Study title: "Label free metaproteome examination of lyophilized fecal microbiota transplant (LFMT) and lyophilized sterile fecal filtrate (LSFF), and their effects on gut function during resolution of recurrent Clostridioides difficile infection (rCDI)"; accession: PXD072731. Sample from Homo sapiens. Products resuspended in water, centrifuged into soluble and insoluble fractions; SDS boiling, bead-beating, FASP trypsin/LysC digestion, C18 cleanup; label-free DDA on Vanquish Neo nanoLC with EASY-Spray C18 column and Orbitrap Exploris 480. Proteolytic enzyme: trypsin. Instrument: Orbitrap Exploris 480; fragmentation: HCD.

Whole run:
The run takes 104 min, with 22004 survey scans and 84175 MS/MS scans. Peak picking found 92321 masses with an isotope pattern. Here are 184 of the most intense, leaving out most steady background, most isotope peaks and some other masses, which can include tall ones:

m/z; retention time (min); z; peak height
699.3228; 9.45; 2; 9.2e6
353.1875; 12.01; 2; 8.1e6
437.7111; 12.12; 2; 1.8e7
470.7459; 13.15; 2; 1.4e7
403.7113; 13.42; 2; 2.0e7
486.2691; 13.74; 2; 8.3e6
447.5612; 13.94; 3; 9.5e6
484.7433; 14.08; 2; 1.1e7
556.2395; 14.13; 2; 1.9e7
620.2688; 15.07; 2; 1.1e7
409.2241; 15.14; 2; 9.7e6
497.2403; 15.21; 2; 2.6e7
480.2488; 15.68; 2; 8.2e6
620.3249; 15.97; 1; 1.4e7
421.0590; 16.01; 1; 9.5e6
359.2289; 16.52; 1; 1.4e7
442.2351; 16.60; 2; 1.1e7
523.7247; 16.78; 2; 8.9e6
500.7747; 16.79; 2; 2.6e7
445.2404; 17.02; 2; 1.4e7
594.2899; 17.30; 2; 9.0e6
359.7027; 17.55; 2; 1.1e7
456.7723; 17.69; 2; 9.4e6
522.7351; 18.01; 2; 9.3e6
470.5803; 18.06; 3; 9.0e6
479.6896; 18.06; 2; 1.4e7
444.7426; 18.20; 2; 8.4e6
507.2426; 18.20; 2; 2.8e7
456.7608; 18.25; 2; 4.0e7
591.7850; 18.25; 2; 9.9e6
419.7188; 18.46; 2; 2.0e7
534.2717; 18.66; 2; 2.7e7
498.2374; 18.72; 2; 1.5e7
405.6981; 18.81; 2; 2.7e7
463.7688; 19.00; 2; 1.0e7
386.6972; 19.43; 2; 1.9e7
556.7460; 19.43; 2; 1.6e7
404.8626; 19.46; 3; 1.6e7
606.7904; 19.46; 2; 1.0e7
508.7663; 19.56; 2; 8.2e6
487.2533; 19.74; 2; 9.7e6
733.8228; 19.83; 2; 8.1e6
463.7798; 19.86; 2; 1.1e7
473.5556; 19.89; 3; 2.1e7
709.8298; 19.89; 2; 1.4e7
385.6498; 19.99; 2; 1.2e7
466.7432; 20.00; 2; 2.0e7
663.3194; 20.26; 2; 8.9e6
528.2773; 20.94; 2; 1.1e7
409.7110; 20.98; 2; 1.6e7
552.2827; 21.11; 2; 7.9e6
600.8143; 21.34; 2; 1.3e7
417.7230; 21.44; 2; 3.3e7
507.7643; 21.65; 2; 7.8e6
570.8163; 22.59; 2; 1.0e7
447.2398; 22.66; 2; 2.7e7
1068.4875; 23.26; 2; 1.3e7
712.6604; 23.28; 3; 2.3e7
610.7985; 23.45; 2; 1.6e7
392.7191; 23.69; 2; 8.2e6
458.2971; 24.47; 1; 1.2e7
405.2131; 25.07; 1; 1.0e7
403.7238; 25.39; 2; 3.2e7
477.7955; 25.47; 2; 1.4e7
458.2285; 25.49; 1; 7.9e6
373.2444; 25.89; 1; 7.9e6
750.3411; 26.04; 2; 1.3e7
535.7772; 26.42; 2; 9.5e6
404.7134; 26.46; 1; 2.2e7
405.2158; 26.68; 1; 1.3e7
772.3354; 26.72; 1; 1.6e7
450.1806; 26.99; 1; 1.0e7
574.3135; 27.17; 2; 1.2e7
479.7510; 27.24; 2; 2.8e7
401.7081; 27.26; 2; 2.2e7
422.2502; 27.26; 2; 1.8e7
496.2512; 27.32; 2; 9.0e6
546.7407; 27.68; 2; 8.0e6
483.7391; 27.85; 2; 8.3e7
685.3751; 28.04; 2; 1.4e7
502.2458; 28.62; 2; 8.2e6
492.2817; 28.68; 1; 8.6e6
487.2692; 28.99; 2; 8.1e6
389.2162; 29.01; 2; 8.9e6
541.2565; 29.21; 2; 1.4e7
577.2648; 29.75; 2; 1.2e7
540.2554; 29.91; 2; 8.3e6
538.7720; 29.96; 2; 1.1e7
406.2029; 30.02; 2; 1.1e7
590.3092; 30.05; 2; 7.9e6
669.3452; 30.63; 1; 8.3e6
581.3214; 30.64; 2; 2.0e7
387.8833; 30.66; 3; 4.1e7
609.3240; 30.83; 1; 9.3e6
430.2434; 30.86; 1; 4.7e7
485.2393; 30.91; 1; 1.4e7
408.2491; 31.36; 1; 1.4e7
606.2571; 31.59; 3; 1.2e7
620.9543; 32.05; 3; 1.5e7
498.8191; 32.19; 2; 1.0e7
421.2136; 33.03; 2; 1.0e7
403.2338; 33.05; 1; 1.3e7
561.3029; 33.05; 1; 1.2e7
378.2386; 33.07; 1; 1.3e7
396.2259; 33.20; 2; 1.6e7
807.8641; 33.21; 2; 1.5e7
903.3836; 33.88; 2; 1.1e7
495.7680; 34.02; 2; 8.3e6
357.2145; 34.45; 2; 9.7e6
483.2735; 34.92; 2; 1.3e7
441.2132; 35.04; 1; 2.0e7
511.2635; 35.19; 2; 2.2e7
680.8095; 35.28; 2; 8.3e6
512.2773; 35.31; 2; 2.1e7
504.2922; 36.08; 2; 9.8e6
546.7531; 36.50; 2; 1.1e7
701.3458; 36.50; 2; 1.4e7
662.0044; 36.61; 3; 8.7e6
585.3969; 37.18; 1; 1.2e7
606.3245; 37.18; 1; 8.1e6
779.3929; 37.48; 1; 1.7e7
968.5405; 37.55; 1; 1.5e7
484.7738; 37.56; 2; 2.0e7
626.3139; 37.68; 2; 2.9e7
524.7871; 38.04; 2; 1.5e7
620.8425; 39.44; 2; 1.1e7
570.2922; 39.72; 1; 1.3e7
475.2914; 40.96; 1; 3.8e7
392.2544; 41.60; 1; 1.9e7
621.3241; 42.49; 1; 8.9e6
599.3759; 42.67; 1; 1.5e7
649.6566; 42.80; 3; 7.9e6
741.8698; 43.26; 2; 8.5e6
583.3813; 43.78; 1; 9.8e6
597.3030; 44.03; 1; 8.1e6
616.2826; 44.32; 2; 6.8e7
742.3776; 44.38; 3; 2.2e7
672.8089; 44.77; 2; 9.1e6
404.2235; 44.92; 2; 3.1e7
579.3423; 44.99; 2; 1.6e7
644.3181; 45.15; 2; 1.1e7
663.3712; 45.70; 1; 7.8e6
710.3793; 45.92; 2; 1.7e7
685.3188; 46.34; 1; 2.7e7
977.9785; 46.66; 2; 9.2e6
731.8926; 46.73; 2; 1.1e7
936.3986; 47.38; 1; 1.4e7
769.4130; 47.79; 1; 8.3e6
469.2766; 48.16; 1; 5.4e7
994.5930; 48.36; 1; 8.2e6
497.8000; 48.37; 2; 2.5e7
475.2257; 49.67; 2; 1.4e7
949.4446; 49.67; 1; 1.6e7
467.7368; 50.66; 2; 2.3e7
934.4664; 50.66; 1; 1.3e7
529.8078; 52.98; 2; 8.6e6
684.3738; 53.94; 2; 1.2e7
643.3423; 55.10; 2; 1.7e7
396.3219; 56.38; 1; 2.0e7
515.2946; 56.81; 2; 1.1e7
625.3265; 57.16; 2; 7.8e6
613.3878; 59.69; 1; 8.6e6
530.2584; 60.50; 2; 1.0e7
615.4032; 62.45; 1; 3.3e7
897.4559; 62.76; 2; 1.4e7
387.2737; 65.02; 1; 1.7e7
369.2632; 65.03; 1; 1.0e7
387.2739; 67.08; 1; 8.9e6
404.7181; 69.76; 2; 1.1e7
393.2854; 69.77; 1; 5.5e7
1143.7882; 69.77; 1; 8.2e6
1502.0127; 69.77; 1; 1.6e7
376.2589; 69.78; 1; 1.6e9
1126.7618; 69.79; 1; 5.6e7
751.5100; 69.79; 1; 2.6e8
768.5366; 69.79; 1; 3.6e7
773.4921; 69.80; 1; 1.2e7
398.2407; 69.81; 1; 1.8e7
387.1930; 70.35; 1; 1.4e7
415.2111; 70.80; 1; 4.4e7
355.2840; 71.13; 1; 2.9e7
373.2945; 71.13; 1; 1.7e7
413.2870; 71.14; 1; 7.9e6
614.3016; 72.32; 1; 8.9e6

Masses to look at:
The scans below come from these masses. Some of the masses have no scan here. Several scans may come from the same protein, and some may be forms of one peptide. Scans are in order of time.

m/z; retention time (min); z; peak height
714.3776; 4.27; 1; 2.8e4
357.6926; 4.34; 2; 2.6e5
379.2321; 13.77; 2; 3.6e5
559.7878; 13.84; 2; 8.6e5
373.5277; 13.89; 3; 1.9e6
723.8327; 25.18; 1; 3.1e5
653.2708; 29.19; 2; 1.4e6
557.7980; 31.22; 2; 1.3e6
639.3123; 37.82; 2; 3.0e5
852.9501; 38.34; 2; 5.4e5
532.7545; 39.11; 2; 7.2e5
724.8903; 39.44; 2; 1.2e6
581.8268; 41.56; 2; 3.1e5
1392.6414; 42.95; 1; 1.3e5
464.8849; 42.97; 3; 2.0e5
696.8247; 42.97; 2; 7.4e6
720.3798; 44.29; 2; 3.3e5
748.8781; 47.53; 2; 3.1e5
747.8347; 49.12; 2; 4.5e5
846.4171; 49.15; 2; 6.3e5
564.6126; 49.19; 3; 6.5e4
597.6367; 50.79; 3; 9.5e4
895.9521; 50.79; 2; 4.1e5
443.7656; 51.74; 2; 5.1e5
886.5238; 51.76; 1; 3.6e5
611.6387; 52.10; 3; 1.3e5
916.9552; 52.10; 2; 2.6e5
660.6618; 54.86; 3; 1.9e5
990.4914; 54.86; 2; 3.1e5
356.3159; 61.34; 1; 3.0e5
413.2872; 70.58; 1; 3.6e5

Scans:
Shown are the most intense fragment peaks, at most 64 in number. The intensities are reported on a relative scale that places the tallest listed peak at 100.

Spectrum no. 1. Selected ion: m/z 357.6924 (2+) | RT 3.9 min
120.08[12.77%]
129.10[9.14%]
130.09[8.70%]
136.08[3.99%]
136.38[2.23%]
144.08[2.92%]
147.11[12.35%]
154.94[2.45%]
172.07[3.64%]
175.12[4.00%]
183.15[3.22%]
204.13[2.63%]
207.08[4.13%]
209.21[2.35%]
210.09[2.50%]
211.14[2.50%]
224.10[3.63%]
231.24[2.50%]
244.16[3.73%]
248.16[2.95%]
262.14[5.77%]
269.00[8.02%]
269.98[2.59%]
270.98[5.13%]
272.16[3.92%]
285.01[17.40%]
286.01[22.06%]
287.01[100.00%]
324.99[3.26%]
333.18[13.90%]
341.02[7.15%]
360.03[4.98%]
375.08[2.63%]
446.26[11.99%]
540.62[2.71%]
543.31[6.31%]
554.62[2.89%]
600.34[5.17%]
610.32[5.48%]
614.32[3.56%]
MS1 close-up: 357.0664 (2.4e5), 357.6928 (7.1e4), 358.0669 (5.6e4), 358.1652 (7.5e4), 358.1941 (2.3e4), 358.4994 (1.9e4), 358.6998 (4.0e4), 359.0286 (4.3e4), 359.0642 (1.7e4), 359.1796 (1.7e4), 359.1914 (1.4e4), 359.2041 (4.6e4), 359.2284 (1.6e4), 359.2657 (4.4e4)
Peak assignments: y1 = 147.11, y2 = 262.14, y3 = 333.18, y4 = 446.26, y5 = 543.31, y5++ = 272.16, y6 = 600.34, b2 = 172.07, y1-H2O = 129.10, y1-NH3 = 130.09, a2 = 144.08
Peptide call: NGPIADK
Estimated confidence: very strong
Source protein: Chymotrypsin-C (CTRC, Q99895)

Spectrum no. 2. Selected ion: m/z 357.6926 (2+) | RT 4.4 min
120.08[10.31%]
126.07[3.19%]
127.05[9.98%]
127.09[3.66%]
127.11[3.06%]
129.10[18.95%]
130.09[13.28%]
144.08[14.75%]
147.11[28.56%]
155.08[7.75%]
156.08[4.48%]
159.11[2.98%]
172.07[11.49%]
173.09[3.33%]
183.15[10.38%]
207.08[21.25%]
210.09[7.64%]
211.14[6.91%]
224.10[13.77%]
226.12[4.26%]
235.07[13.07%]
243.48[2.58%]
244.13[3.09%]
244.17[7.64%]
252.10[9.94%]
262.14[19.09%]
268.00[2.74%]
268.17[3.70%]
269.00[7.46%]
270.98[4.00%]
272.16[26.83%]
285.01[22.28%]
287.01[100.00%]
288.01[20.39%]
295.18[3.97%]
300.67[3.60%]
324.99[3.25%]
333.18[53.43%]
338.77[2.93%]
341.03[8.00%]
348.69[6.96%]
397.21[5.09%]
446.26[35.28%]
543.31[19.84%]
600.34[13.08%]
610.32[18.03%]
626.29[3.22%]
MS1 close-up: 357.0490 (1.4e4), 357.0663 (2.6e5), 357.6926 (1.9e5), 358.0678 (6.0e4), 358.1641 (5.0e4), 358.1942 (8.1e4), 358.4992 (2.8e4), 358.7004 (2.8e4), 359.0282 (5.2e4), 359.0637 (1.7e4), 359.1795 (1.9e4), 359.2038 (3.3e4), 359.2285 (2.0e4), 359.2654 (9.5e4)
Same precursor as scan 1. Shared peaks include scan 1's b2, y1, y2, y3, y4, y5, y5++ and y6.
Peak assignments: y1 = 147.11, y2 = 262.14, y3 = 333.18, y4 = 446.26, y5 = 543.31, y5++ = 272.16, y6 = 600.34, y6++ = 300.67, b2 = 172.07, y1-H2O = 129.10, y1-NH3 = 130.09, y2-H2O = 244.13, b3-NH3 = 252.10, a2 = 144.08, prec-H2O++ = 348.69, internal GP-CO = 127.09, internal GP = 155.08, internal PI-CO = 183.15, internal PI = 211.14, internal GPI = 268.17, internal PIAD = 397.21
Peptide call: NGPIADK
Estimated confidence: very strong
Source protein: Chymotrypsin-C (CTRC, Q99895)

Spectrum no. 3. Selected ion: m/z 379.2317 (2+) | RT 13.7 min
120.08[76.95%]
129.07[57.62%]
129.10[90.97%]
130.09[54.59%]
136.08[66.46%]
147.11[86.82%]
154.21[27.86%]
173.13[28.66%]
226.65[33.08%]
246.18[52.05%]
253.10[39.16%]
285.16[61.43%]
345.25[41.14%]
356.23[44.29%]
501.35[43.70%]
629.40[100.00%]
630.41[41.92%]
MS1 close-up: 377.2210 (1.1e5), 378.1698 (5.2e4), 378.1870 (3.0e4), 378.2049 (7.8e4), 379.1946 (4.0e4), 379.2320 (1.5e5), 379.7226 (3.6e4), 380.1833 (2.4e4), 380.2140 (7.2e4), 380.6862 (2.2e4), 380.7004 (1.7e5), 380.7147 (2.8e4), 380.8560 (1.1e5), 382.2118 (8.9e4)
Peak assignments: y1 = 147.11, y2 = 246.18, y3 = 345.25, y5 = 501.35, y7 = 629.40, b2 = 129.07, y1-H2O = 129.10, y1-NH3 = 130.09, internal GAGV = 285.16
Peptide call: GAGAGVVVK
Estimated confidence: very strong
Source protein: Cadherin-related family member 5 (CDHR5, Q9HBB8)

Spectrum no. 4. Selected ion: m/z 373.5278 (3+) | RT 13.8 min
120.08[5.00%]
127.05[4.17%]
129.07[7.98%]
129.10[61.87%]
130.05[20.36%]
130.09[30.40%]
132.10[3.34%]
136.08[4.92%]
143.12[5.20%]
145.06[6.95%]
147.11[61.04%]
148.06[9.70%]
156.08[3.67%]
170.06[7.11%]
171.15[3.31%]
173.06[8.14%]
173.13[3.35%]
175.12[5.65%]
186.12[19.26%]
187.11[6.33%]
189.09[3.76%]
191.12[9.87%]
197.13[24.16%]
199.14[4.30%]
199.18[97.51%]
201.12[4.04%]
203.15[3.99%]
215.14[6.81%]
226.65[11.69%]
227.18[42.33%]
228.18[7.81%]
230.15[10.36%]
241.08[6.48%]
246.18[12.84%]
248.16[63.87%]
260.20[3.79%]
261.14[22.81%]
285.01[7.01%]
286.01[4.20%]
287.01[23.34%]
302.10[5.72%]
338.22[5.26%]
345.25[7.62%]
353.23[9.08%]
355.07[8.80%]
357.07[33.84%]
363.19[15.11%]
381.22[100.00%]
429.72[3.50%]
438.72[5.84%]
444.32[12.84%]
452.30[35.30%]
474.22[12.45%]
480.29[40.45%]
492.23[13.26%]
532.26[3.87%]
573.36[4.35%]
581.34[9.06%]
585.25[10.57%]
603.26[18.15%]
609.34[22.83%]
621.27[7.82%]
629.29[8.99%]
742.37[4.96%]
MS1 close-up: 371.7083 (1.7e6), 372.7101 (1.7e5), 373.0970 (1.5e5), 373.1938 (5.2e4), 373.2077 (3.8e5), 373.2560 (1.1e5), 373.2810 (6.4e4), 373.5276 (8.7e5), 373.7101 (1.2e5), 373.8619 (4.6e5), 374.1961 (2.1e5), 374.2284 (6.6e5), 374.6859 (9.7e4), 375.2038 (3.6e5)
Peak assignments: y1 = 147.11, y2 = 248.16, y3 = 363.19, y4 = 492.23, y5 = 621.27, y7++ = 438.72, y1-H2O = 129.10, y1-NH3 = 130.09, y2-H2O = 230.15, y4-H2O = 474.22, y5-H2O = 603.26, y7-H2O++ = 429.72, b3-H2O = 381.22, b3-H2O++ = 191.12, b4-H2O = 480.29, b5-H2O = 609.34, a2 = 215.14
Peptide call: EIRVEEDTK
Estimated confidence: very strong
Source protein: Cadherin-related family member 5 (CDHR5, Q9HBB8)

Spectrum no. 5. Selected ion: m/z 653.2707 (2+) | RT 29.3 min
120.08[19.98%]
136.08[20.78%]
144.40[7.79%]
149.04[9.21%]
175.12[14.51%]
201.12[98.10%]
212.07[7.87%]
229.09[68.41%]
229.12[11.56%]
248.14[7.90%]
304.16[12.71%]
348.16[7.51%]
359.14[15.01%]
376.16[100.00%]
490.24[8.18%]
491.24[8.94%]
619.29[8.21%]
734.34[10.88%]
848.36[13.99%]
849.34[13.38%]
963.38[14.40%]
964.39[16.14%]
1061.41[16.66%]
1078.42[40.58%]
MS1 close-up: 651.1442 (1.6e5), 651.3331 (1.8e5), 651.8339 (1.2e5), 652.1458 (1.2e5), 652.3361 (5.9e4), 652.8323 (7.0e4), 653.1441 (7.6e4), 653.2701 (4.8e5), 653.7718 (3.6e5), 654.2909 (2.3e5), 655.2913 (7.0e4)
Peak assignments: y1 = 175.12, y2 = 304.16, y4 = 619.29, y6 = 848.36, y7 = 963.38, b2 = 229.12, a2 = 201.12, y7 M+1 = 964.39
Peptide call: DLNDDNEWER
Estimated confidence: very strong
Source protein: Enteropeptidase (TMPRSS15, P98073)

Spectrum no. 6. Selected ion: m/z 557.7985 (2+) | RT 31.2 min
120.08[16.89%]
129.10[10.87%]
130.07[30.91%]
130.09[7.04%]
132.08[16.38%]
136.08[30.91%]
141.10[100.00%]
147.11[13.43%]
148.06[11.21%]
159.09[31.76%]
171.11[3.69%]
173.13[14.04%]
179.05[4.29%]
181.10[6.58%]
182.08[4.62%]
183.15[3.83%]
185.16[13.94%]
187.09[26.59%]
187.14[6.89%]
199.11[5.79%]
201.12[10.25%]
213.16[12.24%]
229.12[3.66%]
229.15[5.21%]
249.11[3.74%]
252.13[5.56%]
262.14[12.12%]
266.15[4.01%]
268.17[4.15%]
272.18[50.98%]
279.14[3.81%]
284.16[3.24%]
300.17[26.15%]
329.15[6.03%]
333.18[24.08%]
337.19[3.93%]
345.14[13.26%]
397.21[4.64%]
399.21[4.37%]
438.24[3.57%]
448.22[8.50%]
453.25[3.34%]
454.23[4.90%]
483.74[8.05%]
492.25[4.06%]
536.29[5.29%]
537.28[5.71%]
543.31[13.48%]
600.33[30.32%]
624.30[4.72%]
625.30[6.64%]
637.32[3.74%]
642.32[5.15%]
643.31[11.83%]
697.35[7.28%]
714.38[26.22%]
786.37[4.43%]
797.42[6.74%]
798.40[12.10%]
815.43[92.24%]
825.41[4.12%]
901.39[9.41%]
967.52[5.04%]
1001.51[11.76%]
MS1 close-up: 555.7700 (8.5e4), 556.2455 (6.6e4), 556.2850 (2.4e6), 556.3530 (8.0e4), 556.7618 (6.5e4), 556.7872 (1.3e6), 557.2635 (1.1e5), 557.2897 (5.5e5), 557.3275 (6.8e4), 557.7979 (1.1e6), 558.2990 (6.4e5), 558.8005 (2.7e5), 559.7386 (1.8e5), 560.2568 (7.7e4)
Relative to scan 2, this peptide measures about 400.21 Da heavier. Recurring here: scan 2's y1, y2, y3, y5 and y6.
Peak assignments: y1 = 147.11, y2 = 262.14, y3 = 333.18, y5 = 543.31, y6 = 600.33, y7 = 714.38, y8 = 815.43, y9 = 1001.51, b2 = 300.17, y1-H2O = 129.10, y1-NH3 = 130.09, y7-NH3 = 697.35, y8-H2O = 797.42, y8-NH3 = 798.40, y8-H2O++ = 399.21, y9-H2O++ = 492.25, a2 = 272.18, internal GPI = 268.17, internal PIAD = 397.21, imm. W = 159.09
Peptide call: LWTNGPIADK
Estimated confidence: very strong
Source protein: Chymotrypsin-C (CTRC, Q99895)

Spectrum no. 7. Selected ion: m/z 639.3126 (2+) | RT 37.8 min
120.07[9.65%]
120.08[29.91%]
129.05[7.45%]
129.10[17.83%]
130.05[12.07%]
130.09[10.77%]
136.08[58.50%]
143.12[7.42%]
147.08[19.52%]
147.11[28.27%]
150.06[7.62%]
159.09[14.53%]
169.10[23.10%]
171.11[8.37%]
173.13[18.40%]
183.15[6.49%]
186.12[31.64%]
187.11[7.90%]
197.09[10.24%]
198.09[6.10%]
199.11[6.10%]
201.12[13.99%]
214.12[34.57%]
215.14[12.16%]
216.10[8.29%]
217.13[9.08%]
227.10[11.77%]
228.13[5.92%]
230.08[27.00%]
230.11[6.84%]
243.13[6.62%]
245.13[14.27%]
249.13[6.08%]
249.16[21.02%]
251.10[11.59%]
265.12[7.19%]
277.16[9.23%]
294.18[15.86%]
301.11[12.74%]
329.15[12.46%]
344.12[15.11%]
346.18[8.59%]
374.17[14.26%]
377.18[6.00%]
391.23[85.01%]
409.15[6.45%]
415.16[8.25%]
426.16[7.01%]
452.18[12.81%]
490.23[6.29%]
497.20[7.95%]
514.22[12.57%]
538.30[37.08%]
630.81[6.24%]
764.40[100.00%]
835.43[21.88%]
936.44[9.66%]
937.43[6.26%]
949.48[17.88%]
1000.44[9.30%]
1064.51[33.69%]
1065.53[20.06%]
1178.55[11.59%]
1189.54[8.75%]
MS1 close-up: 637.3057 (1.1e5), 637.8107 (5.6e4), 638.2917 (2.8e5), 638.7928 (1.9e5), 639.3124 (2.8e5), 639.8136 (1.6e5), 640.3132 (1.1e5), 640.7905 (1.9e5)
Peak assignments: y1 = 147.11, y2 = 294.18, y3 = 391.23, y4 = 538.30, y6 = 764.40, y7 = 835.43, y8 = 949.48, y9 = 1064.51, y10 = 1178.55, b2 = 214.12, b3 = 329.15, b5 = 514.22, y1-H2O = 129.10, y1-NH3 = 130.09, y2-NH3 = 277.16, b2-NH3 = 197.09, b4-NH3 = 426.16, b5-NH3 = 497.20, a2 = 186.12, internal AP = 169.10, internal PE-CO = 199.11, internal FP-CO = 217.13, internal PE = 227.10, internal ND = 230.08, internal FP = 245.13, internal DNA = 301.11, internal NDN = 344.12, internal PEF = 374.17, internal NDNA = 415.16, imm. F = 120.08
Peptide call: VNDNAPEFPFK
Estimated confidence: very strong
Source protein: Cadherin-related family member 5 (CDHR5, Q9HBB8)

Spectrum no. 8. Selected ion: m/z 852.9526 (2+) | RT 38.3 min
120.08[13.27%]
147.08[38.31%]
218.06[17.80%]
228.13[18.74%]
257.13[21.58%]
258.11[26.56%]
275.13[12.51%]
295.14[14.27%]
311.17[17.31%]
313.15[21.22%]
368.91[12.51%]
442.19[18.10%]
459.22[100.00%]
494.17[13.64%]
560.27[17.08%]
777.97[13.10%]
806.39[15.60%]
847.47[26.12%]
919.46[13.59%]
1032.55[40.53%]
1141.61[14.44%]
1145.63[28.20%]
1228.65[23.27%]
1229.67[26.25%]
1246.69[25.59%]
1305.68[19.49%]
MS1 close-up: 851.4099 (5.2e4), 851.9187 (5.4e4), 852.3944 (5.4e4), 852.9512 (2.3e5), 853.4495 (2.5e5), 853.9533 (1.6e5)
Peak assignments: y1 = 147.08, y2 = 275.13, y4 = 459.22, y5 = 560.27, y12 = 1305.68, b2 = 228.13, b8 = 806.39, b9 = 919.46, b10 = 1032.55, b11 = 1145.63, b12 = 1246.69, y2-H2O = 257.13, y2-NH3 = 258.11, y4-NH3 = 442.19, b3-H2O = 311.17, b12-H2O = 1228.65, b12-NH3 = 1229.67, internal PSQ-H2O = 295.14, internal PSQ = 313.15
Peptide call: LNTAPDGHLILTPSQQ
Estimated confidence: very strong
Source protein: Enteropeptidase (TMPRSS15, P98073)

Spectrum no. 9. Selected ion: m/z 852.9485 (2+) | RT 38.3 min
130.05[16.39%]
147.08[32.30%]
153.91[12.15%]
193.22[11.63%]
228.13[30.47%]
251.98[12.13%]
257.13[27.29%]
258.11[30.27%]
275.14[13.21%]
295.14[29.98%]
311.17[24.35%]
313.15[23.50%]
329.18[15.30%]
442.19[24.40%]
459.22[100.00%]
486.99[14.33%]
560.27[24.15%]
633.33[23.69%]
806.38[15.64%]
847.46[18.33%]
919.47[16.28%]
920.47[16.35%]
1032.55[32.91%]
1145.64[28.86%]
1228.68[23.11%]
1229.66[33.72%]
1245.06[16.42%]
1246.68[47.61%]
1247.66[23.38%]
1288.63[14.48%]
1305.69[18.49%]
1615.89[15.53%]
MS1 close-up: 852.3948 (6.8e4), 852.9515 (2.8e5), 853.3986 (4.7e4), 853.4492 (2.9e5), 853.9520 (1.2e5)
Same precursor as scan 8 and at about the same time. Recurring here: that scan's b10, b11, b12, y1, y2, y4, y5 and y12.
Peak assignments: y1 = 147.08, y2 = 275.14, y4 = 459.22, y5 = 560.27, y12 = 1305.69, b2 = 228.13, b3 = 329.18, b8 = 806.38, b9 = 919.47, b10 = 1032.55, b11 = 1145.64, b12 = 1246.68, y1-NH3 = 130.05, y2-H2O = 257.13, y2-NH3 = 258.11, y4-NH3 = 442.19, b3-H2O = 311.17, b12-H2O = 1228.68, b12-NH3 = 1229.66, internal PSQ-H2O = 295.14, internal PSQ = 313.15, internal PDGHLI = 633.33, b9 M+1 = 920.47
Peptide call: LNTAPDGHLILTPSQQ
Estimated confidence: very strong
Source protein: Enteropeptidase (TMPRSS15, P98073)

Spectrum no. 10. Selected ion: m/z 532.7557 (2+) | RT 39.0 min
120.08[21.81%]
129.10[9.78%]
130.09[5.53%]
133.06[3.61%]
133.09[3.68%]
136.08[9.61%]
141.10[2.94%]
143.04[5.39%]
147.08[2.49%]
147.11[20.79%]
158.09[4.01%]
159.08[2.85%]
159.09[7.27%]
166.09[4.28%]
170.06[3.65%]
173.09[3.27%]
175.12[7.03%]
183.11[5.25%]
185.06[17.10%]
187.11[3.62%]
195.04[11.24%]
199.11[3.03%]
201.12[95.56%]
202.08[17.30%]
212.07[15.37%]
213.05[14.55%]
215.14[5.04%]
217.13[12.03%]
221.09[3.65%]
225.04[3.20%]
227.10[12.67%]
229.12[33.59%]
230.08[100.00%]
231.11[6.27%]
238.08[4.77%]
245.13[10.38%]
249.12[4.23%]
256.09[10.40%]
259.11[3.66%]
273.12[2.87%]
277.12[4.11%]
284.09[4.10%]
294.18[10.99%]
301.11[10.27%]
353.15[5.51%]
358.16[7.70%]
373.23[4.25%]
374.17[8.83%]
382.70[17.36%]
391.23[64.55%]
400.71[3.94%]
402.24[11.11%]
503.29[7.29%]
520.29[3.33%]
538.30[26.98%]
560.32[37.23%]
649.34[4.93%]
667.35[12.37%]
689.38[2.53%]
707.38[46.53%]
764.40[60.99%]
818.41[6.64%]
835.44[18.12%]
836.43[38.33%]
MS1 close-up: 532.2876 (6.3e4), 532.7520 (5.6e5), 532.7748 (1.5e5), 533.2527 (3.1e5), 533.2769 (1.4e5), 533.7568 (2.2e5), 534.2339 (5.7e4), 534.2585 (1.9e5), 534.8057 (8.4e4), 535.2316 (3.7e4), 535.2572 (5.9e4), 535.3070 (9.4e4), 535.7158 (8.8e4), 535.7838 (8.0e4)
Relative to scan 7, the neutral mass is about 213.11 Da lighter. Shared peaks include that scan's y1, y2, y3, y4, y6 and y7. Shifted by that mass: scan 7's b5 to 301.11 (b3 here).
Peak assignments: y1 = 147.11, y2 = 294.18, y3 = 391.23, y4 = 538.30, y5 = 667.35, y6 = 764.40, y6++ = 382.70, y7 = 835.44, b2 = 230.08, b3 = 301.11, y1-H2O = 129.10, y1-NH3 = 130.09, y3-H2O = 373.23, y4-H2O = 520.29, y5-H2O = 649.34, y7-NH3 = 818.41, b2-H2O = 212.07, b2-NH3 = 213.05, b3-NH3 = 284.09, a2 = 202.08, a3 = 273.12, internal PE-CO = 199.11, internal FP-CO = 217.13, internal PE = 227.10, internal FP = 245.13, internal EF-CO = 249.12, internal EF-H2O = 259.11, internal EF = 277.12, internal PEF = 374.17, imm. F = 120.08
Peptide call: DNAPEFPFK
Estimated confidence: very strong
Source protein: Cadherin-related family member 5 (CDHR5, Q9HBB8)

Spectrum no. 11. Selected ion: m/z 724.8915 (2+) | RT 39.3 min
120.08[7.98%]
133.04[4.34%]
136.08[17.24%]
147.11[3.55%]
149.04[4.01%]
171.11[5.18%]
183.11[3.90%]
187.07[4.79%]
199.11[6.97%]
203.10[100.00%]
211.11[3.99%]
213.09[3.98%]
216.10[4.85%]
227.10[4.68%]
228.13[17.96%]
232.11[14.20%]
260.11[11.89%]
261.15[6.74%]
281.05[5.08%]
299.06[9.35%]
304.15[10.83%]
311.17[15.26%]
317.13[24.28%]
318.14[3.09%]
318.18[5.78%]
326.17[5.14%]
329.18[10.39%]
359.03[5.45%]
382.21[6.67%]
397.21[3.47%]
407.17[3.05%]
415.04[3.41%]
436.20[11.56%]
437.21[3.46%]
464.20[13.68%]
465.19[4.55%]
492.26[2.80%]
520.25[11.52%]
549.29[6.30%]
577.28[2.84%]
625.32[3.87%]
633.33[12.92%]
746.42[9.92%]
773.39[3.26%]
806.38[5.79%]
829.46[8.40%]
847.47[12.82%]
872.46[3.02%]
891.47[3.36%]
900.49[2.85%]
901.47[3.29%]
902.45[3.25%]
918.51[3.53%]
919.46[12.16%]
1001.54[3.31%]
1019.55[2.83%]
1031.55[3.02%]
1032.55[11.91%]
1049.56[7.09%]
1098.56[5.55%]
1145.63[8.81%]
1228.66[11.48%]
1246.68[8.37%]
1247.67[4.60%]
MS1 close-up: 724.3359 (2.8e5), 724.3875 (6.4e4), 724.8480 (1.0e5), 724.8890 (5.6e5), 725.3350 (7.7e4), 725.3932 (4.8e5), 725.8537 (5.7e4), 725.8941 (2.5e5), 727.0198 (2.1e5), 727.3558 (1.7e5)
Relative to scan 9, this peptide measures about 256.11 Da lighter. Recurring here: scan 9's b2, b3, b8, b9, b10, b11 and b12. Moved by the same mass: that scan's y4 to 203.10 (y2 here), y5 to 304.15 (y3 here), y12 to 1049.56 (y10 here).
Peak assignments: y2 = 203.10, y3 = 304.15, y10 = 1049.56, b2 = 228.13, b3 = 329.18, b8 = 806.38, b9 = 919.46, b10 = 1032.55, b11 = 1145.63, b12 = 1246.68, y10-H2O = 1031.55, b2-NH3 = 211.11, b3-H2O = 311.17, b4-H2O = 382.21, b12-H2O = 1228.66, a9 = 891.47, internal TP-CO = 171.11, internal TP = 199.11, internal PD = 213.09, internal NT = 216.10, internal PDGH = 407.17, internal PDGHL = 520.25, internal PDGHLI = 633.33
Peptide call: LNTAPDGHLILTPS
Estimated confidence: very strong
Source protein: Enteropeptidase (TMPRSS15, P98073)

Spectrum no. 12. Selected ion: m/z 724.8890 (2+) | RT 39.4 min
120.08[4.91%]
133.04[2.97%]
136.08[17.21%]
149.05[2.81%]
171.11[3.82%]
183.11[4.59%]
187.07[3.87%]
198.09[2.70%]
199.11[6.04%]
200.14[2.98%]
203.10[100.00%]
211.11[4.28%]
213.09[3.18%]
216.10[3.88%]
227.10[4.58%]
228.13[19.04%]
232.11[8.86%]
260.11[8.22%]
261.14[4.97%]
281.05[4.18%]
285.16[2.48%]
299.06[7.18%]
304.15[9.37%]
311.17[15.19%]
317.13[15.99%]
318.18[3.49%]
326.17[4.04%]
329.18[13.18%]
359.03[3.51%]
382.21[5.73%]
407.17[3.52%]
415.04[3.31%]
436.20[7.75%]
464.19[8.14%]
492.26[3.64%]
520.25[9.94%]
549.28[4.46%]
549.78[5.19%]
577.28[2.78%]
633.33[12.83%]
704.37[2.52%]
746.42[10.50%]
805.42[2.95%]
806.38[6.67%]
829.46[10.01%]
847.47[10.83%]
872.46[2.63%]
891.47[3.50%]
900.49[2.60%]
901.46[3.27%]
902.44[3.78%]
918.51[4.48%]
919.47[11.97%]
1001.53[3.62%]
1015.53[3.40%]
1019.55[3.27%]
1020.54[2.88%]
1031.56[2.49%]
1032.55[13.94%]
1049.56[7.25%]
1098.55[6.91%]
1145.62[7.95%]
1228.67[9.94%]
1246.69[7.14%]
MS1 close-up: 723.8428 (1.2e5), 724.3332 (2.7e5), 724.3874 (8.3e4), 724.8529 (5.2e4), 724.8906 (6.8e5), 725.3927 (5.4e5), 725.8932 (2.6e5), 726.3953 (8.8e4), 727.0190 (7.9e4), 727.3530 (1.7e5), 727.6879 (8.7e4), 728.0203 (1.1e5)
Same precursor as scan 11 and at about the same time. The peaks in common include that scan's b8, b9, b10, b11, b12, y2, y3 and y10.
Peak assignments: y2 = 203.10, y3 = 304.15, y10 = 1049.56, b2 = 228.13, b3 = 329.18, b8 = 806.38, b9 = 919.47, b10 = 1032.55, b11 = 1145.62, b12 = 1246.69, y10-H2O = 1031.56, b2-NH3 = 211.11, b3-H2O = 311.17, b4-H2O = 382.21, b9-H2O = 901.46, b9-NH3 = 902.44, b10-NH3 = 1015.53, b12-H2O = 1228.67, a2 = 200.14, internal TP-CO = 171.11, internal NT-H2O = 198.09, internal TP = 199.11, internal PD = 213.09, internal NT = 216.10, internal PDGH = 407.17, internal PDGHL = 520.25, internal PDGHLI = 633.33
Peptide call: LNTAPDGHLILTPS
Estimated confidence: very strong
Source protein: Enteropeptidase (TMPRSS15, P98073)

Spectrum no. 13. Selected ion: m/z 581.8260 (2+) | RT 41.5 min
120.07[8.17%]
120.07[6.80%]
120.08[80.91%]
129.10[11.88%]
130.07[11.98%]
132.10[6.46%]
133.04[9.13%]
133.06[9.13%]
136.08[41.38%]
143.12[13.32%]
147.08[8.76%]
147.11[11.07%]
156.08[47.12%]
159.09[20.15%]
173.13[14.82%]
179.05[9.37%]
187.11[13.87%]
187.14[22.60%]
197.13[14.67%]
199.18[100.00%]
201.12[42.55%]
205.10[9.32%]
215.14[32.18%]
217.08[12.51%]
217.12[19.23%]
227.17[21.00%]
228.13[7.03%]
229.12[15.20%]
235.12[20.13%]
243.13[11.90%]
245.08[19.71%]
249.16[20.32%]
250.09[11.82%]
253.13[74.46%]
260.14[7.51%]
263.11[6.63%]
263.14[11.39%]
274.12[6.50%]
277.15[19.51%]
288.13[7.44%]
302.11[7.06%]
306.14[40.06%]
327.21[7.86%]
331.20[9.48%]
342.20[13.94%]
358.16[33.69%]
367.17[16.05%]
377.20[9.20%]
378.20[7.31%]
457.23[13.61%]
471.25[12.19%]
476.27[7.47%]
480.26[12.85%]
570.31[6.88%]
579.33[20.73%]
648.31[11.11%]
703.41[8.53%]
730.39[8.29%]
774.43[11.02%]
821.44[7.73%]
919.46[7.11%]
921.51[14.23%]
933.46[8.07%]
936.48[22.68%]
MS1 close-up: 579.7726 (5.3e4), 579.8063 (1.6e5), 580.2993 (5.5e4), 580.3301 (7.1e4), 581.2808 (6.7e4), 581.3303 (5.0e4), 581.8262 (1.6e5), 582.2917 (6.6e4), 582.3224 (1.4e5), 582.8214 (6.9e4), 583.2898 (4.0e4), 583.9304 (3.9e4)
Peak assignments: y1 = 156.08, y2 = 253.13, y3 = 367.17, y4 = 480.26, y5 = 579.33, y8 = 936.48, b2 = 227.17, b3 = 342.20, b4 = 471.25, y2-H2O = 235.12, y8-NH3 = 919.46, a2 = 199.18, internal IDE = 358.16, internal DEIV = 457.23
Peptide call: LIDEIVINPH
Estimated confidence: very strong
Source protein: Enteropeptidase (TMPRSS15, P98073)

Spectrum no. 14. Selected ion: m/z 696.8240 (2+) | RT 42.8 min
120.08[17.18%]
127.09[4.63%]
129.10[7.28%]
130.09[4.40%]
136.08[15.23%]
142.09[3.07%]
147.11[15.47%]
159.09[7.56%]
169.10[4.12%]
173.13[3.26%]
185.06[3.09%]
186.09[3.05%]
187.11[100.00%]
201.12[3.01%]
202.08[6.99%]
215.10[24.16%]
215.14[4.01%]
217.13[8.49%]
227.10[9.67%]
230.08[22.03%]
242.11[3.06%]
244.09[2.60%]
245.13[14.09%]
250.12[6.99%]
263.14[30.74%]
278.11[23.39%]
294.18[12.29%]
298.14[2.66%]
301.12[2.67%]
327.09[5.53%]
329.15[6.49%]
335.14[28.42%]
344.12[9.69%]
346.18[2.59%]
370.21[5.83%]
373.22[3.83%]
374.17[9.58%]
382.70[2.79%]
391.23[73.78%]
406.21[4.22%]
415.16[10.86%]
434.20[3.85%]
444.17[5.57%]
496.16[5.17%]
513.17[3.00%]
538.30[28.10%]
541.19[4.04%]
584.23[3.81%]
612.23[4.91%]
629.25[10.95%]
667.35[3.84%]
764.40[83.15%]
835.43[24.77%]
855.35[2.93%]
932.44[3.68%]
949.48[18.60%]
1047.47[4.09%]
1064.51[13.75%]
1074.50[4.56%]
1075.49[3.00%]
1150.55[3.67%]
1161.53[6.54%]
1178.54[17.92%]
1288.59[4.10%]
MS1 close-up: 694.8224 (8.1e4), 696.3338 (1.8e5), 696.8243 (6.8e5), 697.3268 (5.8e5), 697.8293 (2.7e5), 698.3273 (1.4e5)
Against scan 7, this peptide measures about 115.02 Da heavier. Shared peaks include that scan's y2, y3, y4, y6, y7, y8, y9 and y10. Shifted by that mass: scan 7's b2 to 329.15 (b3 here), b3 to 444.17 (b4 here), b5 to 629.25 (b6 here).
Peak assignments: y1 = 147.11, y2 = 294.18, y3 = 391.23, y4 = 538.30, y5 = 667.35, y6 = 764.40, y6++ = 382.70, y7 = 835.43, y8 = 949.48, y9 = 1064.51, y10 = 1178.54, b2 = 215.10, b3 = 329.15, b4 = 444.17, b6 = 629.25, b8 = 855.35, y1-H2O = 129.10, y1-NH3 = 130.09, y3-H2O = 373.22, y8-NH3 = 932.44, y9-NH3 = 1047.47, y10-NH3 = 1161.53, b5-NH3 = 541.19, b6-NH3 = 612.23, a2 = 187.11, internal AP = 169.10, internal NA = 186.09, internal ND-CO = 202.08, internal FP-CO = 217.13, internal PE = 227.10, internal ND = 230.08, internal FP = 245.13, internal APE = 298.14, internal DNA = 301.12, internal NDN = 344.12, internal PEF = 374.17, internal NDNA = 415.16, imm. F = 120.08
Peptide call: DVNDNAPEFPFK
Estimated confidence: very strong
Source protein: Cadherin-related family member 5 (CDHR5, Q9HBB8)

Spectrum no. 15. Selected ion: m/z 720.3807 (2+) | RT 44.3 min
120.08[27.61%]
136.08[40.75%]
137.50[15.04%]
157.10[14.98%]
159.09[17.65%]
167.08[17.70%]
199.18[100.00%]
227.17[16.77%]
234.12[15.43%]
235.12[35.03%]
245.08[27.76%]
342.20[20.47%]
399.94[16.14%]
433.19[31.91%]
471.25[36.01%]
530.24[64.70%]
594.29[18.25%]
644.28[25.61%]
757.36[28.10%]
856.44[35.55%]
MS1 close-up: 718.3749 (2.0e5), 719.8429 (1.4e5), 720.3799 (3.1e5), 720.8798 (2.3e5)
Against scan 13, this peptide measures about 277.11 Da heavier. Shared peaks include scan 13's b2, b3 and b4. Moved by the same mass: scan 13's y1 to 433.19 (y3 here), y2 to 530.24 (y4 here), y3 to 644.28 (y5 here), y4 to 757.36 (y6 here), y5 to 856.44 (y7 here).
Peak assignments: y3 = 433.19, y4 = 530.24, y5 = 644.28, y6 = 757.36, y7 = 856.44, b2 = 227.17, b3 = 342.20, b4 = 471.25, a2 = 199.18, internal PH = 235.12, internal DE = 245.08, imm. Y = 136.08
Peptide call: LIDEIVINPHYN
Estimated confidence: very strong
Source protein: Enteropeptidase (TMPRSS15, P98073)

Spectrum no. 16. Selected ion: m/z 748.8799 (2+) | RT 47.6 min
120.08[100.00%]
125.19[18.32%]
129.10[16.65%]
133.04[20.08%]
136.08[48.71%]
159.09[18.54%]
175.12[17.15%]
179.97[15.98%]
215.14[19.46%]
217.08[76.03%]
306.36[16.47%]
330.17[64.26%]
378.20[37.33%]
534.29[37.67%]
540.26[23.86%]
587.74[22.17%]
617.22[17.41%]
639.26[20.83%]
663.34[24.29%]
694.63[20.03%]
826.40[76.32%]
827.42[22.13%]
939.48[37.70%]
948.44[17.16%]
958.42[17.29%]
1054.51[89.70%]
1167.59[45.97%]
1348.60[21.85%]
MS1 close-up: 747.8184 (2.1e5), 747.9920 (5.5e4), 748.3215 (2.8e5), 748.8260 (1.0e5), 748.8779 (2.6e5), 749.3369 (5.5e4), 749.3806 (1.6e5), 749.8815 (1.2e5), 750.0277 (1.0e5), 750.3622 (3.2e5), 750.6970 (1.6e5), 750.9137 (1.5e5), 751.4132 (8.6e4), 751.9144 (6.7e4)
Peak assignments: y4 = 378.20, y6 = 534.29, y7 = 663.34, y8 = 826.40, y9 = 939.48, y10 = 1054.51, y11 = 1167.59, b2 = 217.08, b3 = 330.17, y1-H2O = 129.10, imm. Y = 136.08
Peptide call: TDILDIYEGVGSSK
Estimated confidence: very strong
Source protein: Enteropeptidase (TMPRSS15, P98073)

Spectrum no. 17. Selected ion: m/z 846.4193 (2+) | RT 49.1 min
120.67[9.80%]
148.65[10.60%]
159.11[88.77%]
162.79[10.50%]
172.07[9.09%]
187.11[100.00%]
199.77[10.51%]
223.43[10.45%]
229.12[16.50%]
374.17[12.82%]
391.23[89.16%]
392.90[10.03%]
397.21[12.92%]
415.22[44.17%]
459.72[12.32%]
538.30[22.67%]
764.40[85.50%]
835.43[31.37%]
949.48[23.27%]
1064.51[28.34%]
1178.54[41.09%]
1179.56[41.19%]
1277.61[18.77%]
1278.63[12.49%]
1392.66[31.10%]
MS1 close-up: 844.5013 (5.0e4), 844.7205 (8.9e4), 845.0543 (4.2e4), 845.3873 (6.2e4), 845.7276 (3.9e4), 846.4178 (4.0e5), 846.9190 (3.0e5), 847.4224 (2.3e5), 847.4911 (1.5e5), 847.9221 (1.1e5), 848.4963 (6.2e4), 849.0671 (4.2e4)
Compared with scan 14, this peptide measures about 299.19 Da heavier. The peaks in common include scan 14's y3, y4, y6, y7, y8, y9 and y10.
Peak assignments: y3 = 391.23, y4 = 538.30, y6 = 764.40, y7 = 835.43, y8 = 949.48, y9 = 1064.51, y10 = 1178.54, y11 = 1277.61, y12 = 1392.66, b2 = 187.11, b4 = 415.22, b4-H2O = 397.21, a2 = 159.11, internal LD = 229.12, internal PEF = 374.17
Peptide call: SVLDVNDNAPEFPFK
Estimated confidence: very strong
Source protein: Cadherin-related family member 5 (CDHR5, Q9HBB8)

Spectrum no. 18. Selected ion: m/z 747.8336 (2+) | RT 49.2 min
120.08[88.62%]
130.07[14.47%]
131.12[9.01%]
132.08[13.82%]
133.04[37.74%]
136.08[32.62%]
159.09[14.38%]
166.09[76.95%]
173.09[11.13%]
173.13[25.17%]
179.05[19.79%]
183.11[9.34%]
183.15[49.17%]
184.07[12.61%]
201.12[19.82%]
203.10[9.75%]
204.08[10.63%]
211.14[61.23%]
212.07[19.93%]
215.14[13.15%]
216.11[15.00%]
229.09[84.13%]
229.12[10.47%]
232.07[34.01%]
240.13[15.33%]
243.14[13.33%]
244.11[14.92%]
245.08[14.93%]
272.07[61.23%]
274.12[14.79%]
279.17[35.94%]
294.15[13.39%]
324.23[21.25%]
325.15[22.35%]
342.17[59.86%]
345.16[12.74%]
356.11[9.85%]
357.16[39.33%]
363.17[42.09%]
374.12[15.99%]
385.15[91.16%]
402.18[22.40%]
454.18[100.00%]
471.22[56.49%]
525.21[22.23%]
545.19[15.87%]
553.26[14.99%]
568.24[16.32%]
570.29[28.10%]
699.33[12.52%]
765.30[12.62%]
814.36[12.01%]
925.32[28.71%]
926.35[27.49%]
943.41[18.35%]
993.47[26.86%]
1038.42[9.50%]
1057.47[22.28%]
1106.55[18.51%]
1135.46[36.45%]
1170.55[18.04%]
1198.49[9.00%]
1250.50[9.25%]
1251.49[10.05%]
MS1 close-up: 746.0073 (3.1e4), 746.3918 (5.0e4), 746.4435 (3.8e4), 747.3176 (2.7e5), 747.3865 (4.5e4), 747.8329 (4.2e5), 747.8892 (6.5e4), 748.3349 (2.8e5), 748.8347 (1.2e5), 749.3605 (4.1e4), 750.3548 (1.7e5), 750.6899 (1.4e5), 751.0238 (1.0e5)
Peak assignments: y1 = 166.09, y2 = 279.17, b2 = 229.09, b3 = 342.17, b4 = 471.22, b5 = 570.29, b6 = 699.33, b7 = 814.36, b8 = 943.41, y10-H2O = 1135.46, b2-NH3 = 212.07, b3-NH3 = 325.15, b5-NH3 = 553.26, b11-H2O = 1198.49, internal EDE-H2O = 356.11, internal EDE = 374.12, imm. F = 120.08
Peptide call: NNLEVEDEEGSLF
Estimated confidence: very strong
Source protein: Chymotrypsin-C (CTRC, Q99895)

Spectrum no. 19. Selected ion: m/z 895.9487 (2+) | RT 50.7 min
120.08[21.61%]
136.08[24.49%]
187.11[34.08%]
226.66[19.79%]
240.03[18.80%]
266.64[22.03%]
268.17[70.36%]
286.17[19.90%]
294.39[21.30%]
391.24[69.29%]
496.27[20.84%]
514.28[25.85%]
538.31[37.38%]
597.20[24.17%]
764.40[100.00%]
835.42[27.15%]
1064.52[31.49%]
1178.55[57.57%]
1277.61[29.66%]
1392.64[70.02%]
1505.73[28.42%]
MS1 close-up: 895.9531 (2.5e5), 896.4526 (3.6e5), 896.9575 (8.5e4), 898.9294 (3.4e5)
Relative to scan 17, the neutral mass is about 99.06 Da heavier. Shared peaks include scan 17's y3, y4, y6, y7, y9, y10, y11 and y12. Moved by the same mass: scan 17's b4 to 514.28 (b5 here).
Peak assignments: y3 = 391.24, y4 = 538.31, y6 = 764.40, y7 = 835.42, y9 = 1064.52, y10 = 1178.55, y11 = 1277.61, y12 = 1392.64, y13 = 1505.73, b2 = 187.11, b3 = 286.17, b5 = 514.28, b3-H2O = 268.17, b5-H2O = 496.27, imm. F = 120.08
Peptide call: VSVLDVNDNAPEFPFK
Estimated confidence: very strong
Source protein: Cadherin-related family member 5 (CDHR5, Q9HBB8)

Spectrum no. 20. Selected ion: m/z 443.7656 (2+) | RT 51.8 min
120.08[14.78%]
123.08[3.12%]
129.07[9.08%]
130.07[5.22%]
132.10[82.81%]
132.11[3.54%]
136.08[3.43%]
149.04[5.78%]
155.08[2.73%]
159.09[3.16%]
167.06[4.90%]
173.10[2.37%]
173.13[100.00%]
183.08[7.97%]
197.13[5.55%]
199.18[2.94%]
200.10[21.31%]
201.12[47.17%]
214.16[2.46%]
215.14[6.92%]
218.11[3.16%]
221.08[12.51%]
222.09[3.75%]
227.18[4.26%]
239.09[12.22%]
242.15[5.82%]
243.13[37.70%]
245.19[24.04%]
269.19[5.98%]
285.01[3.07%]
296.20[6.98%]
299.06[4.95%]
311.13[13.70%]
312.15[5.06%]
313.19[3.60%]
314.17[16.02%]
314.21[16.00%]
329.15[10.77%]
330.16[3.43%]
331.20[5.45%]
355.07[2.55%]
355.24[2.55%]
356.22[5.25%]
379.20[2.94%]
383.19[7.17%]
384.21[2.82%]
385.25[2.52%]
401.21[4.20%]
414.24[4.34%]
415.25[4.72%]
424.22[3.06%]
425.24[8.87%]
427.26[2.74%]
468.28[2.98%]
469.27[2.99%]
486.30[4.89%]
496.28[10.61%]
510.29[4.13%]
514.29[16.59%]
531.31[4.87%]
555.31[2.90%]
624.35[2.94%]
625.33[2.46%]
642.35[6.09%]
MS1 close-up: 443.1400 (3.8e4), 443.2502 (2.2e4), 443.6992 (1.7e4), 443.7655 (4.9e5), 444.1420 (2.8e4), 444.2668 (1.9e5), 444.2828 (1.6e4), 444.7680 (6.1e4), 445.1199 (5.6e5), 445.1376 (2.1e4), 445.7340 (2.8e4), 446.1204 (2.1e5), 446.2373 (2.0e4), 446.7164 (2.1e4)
Peak assignments: y1 = 132.10, y2 = 245.19, b2 = 201.12, b3 = 314.21, b5 = 514.29, b6 = 642.35, y2-H2O = 227.18, y3-H2O = 355.24, y3-NH3 = 356.22, y4-NH3 = 427.26, y5-H2O = 555.31, b3-H2O = 296.20, b4-H2O = 425.24, b5-H2O = 496.28, a2 = 173.13, internal AQ = 200.10, internal QL-CO = 214.16, internal LE-CO = 215.14, internal QL = 242.15, internal LE = 243.13, internal EAQ-H2O = 311.13, internal AQL = 313.19, internal EAQ = 329.15
Peptide call: SLLEAQLL
Estimated confidence: strong
Source protein: Cadherin-related family member 5 (CDHR5, Q9HBB8)

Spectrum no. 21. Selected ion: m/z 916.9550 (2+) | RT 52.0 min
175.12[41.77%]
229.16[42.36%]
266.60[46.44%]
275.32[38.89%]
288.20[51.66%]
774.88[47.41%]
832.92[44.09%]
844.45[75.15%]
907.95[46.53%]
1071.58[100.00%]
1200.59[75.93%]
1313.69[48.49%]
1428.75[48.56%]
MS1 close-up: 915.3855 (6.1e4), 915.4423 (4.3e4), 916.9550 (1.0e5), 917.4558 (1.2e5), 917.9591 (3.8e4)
Peak assignments: y1 = 175.12, y2 = 288.20, y7 = 844.45, y9 = 1071.58, y11 = 1313.69, y12 = 1428.75, prec-H2O++ = 907.95
Peptide call: QEFDLENINDVVEIR
Estimated confidence: strong
Source protein: Enteropeptidase (TMPRSS15, P98073)

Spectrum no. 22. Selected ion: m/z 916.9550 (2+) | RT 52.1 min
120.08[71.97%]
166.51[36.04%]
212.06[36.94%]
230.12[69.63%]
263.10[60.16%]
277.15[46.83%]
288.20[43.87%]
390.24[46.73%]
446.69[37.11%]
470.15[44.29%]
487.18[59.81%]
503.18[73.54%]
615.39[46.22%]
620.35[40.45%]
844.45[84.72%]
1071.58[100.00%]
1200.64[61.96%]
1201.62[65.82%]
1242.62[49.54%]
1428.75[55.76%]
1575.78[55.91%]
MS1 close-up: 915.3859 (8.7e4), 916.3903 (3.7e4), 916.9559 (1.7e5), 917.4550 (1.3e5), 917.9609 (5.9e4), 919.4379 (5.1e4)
The same precursor as scan 21 and at about the same time. Shared peaks include scan 21's y2, y7, y9 and y12.
Peak assignments: y2 = 288.20, y5 = 615.39, y7 = 844.45, y9 = 1071.58, y10 = 1200.64, y12 = 1428.75, y13 = 1575.78, b4-NH3 = 503.18, a2 = 230.12, internal FD = 263.10, imm. F = 120.08
Peptide call: QEFDLENINDVVEIR
Estimated confidence: very strong
Source protein: Enteropeptidase (TMPRSS15, P98073)

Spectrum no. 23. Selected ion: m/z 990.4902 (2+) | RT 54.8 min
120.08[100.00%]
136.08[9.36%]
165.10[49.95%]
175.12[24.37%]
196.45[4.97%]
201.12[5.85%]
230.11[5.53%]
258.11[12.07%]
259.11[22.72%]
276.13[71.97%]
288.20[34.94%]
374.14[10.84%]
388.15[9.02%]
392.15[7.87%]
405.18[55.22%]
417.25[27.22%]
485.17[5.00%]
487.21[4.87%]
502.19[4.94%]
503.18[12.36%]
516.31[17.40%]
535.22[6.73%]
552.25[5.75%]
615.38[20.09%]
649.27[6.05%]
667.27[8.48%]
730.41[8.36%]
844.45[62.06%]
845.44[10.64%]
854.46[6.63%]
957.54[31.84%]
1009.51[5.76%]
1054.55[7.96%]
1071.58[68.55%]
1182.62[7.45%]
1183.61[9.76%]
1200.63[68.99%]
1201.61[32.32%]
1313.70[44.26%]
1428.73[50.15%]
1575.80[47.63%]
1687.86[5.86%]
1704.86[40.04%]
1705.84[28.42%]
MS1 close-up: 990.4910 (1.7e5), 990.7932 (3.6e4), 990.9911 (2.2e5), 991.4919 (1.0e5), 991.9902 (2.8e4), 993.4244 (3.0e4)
Against scan 21, the neutral mass is about 147.07 Da heavier. Shared peaks include scan 21's y1, y2, y7, y9, y11 and y12.
Peak assignments: y1 = 175.12, y2 = 288.20, y3 = 417.25, y4 = 516.31, y5 = 615.38, y6 = 730.41, y7 = 844.45, y8 = 957.54, y9 = 1071.58, y10 = 1200.63, y11 = 1313.70, y12 = 1428.73, y13 = 1575.80, y14 = 1704.86, b2 = 276.13, b3 = 405.18, b4 = 552.25, b5 = 667.27, y9-NH3 = 1054.55, y10-H2O = 1182.62, y10-NH3 = 1183.61, b2-NH3 = 259.11, b3-NH3 = 388.15, b4-NH3 = 535.22, b5-H2O = 649.27, internal QE-CO = 230.11, internal QE = 258.11, internal EFD-H2O = 374.14, internal EFD = 392.15, imm. F = 120.08
Peptide call: FQEFDLENINDVVEIR
Estimated confidence: very strong
Source protein: Enteropeptidase (TMPRSS15, P98073)

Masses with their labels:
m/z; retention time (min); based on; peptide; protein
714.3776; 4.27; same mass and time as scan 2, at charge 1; NGPIADK; CTRC
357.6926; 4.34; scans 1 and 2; NGPIADK; CTRC
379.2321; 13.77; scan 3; GAGAGVVVK; CDHR5
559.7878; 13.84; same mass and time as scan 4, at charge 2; EIRVEEDTK; CDHR5
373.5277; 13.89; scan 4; EIRVEEDTK; CDHR5
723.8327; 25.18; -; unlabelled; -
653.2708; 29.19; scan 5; DLNDDNEWER; TMPRSS15
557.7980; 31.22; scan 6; LWTNGPIADK; CTRC
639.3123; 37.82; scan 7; VNDNAPEFPFK; CDHR5
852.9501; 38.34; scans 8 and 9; LNTAPDGHLILTPSQQ; TMPRSS15
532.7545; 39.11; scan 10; DNAPEFPFK; CDHR5
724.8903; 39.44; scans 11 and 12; LNTAPDGHLILTPS; TMPRSS15
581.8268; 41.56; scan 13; LIDEIVINPH; TMPRSS15
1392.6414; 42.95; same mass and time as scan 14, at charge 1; DVNDNAPEFPFK; CDHR5
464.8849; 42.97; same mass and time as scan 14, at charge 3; DVNDNAPEFPFK; CDHR5
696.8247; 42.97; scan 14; DVNDNAPEFPFK; CDHR5
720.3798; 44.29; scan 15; LIDEIVINPHYN; TMPRSS15
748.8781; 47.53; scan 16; TDILDIYEGVGSSK; TMPRSS15
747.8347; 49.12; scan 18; NNLEVEDEEGSLF; CTRC
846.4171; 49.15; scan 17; SVLDVNDNAPEFPFK; CDHR5
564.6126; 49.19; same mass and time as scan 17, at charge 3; SVLDVNDNAPEFPFK; CDHR5
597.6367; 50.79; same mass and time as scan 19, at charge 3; VSVLDVNDNAPEFPFK; CDHR5
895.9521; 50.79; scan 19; VSVLDVNDNAPEFPFK; CDHR5
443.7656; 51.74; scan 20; SLLEAQLL; CDHR5
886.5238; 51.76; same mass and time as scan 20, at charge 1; SLLEAQLL; CDHR5
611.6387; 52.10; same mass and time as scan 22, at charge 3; QEFDLENINDVVEIR; TMPRSS15
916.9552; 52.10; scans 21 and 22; QEFDLENINDVVEIR; TMPRSS15
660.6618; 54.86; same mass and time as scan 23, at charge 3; FQEFDLENINDVVEIR; TMPRSS15
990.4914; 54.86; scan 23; FQEFDLENINDVVEIR; TMPRSS15
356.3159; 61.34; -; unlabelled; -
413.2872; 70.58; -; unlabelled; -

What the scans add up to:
- Scans 1, 2, 6 and 18: 3 peptides of Chymotrypsin-C (CTRC, Q99895). These scans cover residues 89-101 and 163-172 of its 268 residues.
- Scans 3, 4, 7, 10, 14, 17, 19 and 20: 8 peptides of Cadherin-related family member 5 (CDHR5, Q9HBB8). These scans cover residues 90-97, 112-127, 130-138 and 366-374 of its 845 residues.
- Scans 5, 8, 9, 11, 12, 13, 15, 16, 21, 22 and 23: 8 peptides of Enteropeptidase (TMPRSS15, P98073). These scans cover residues 277-290, 359-368, 568-583, 741-756 and 858-869 of its 1019 residues.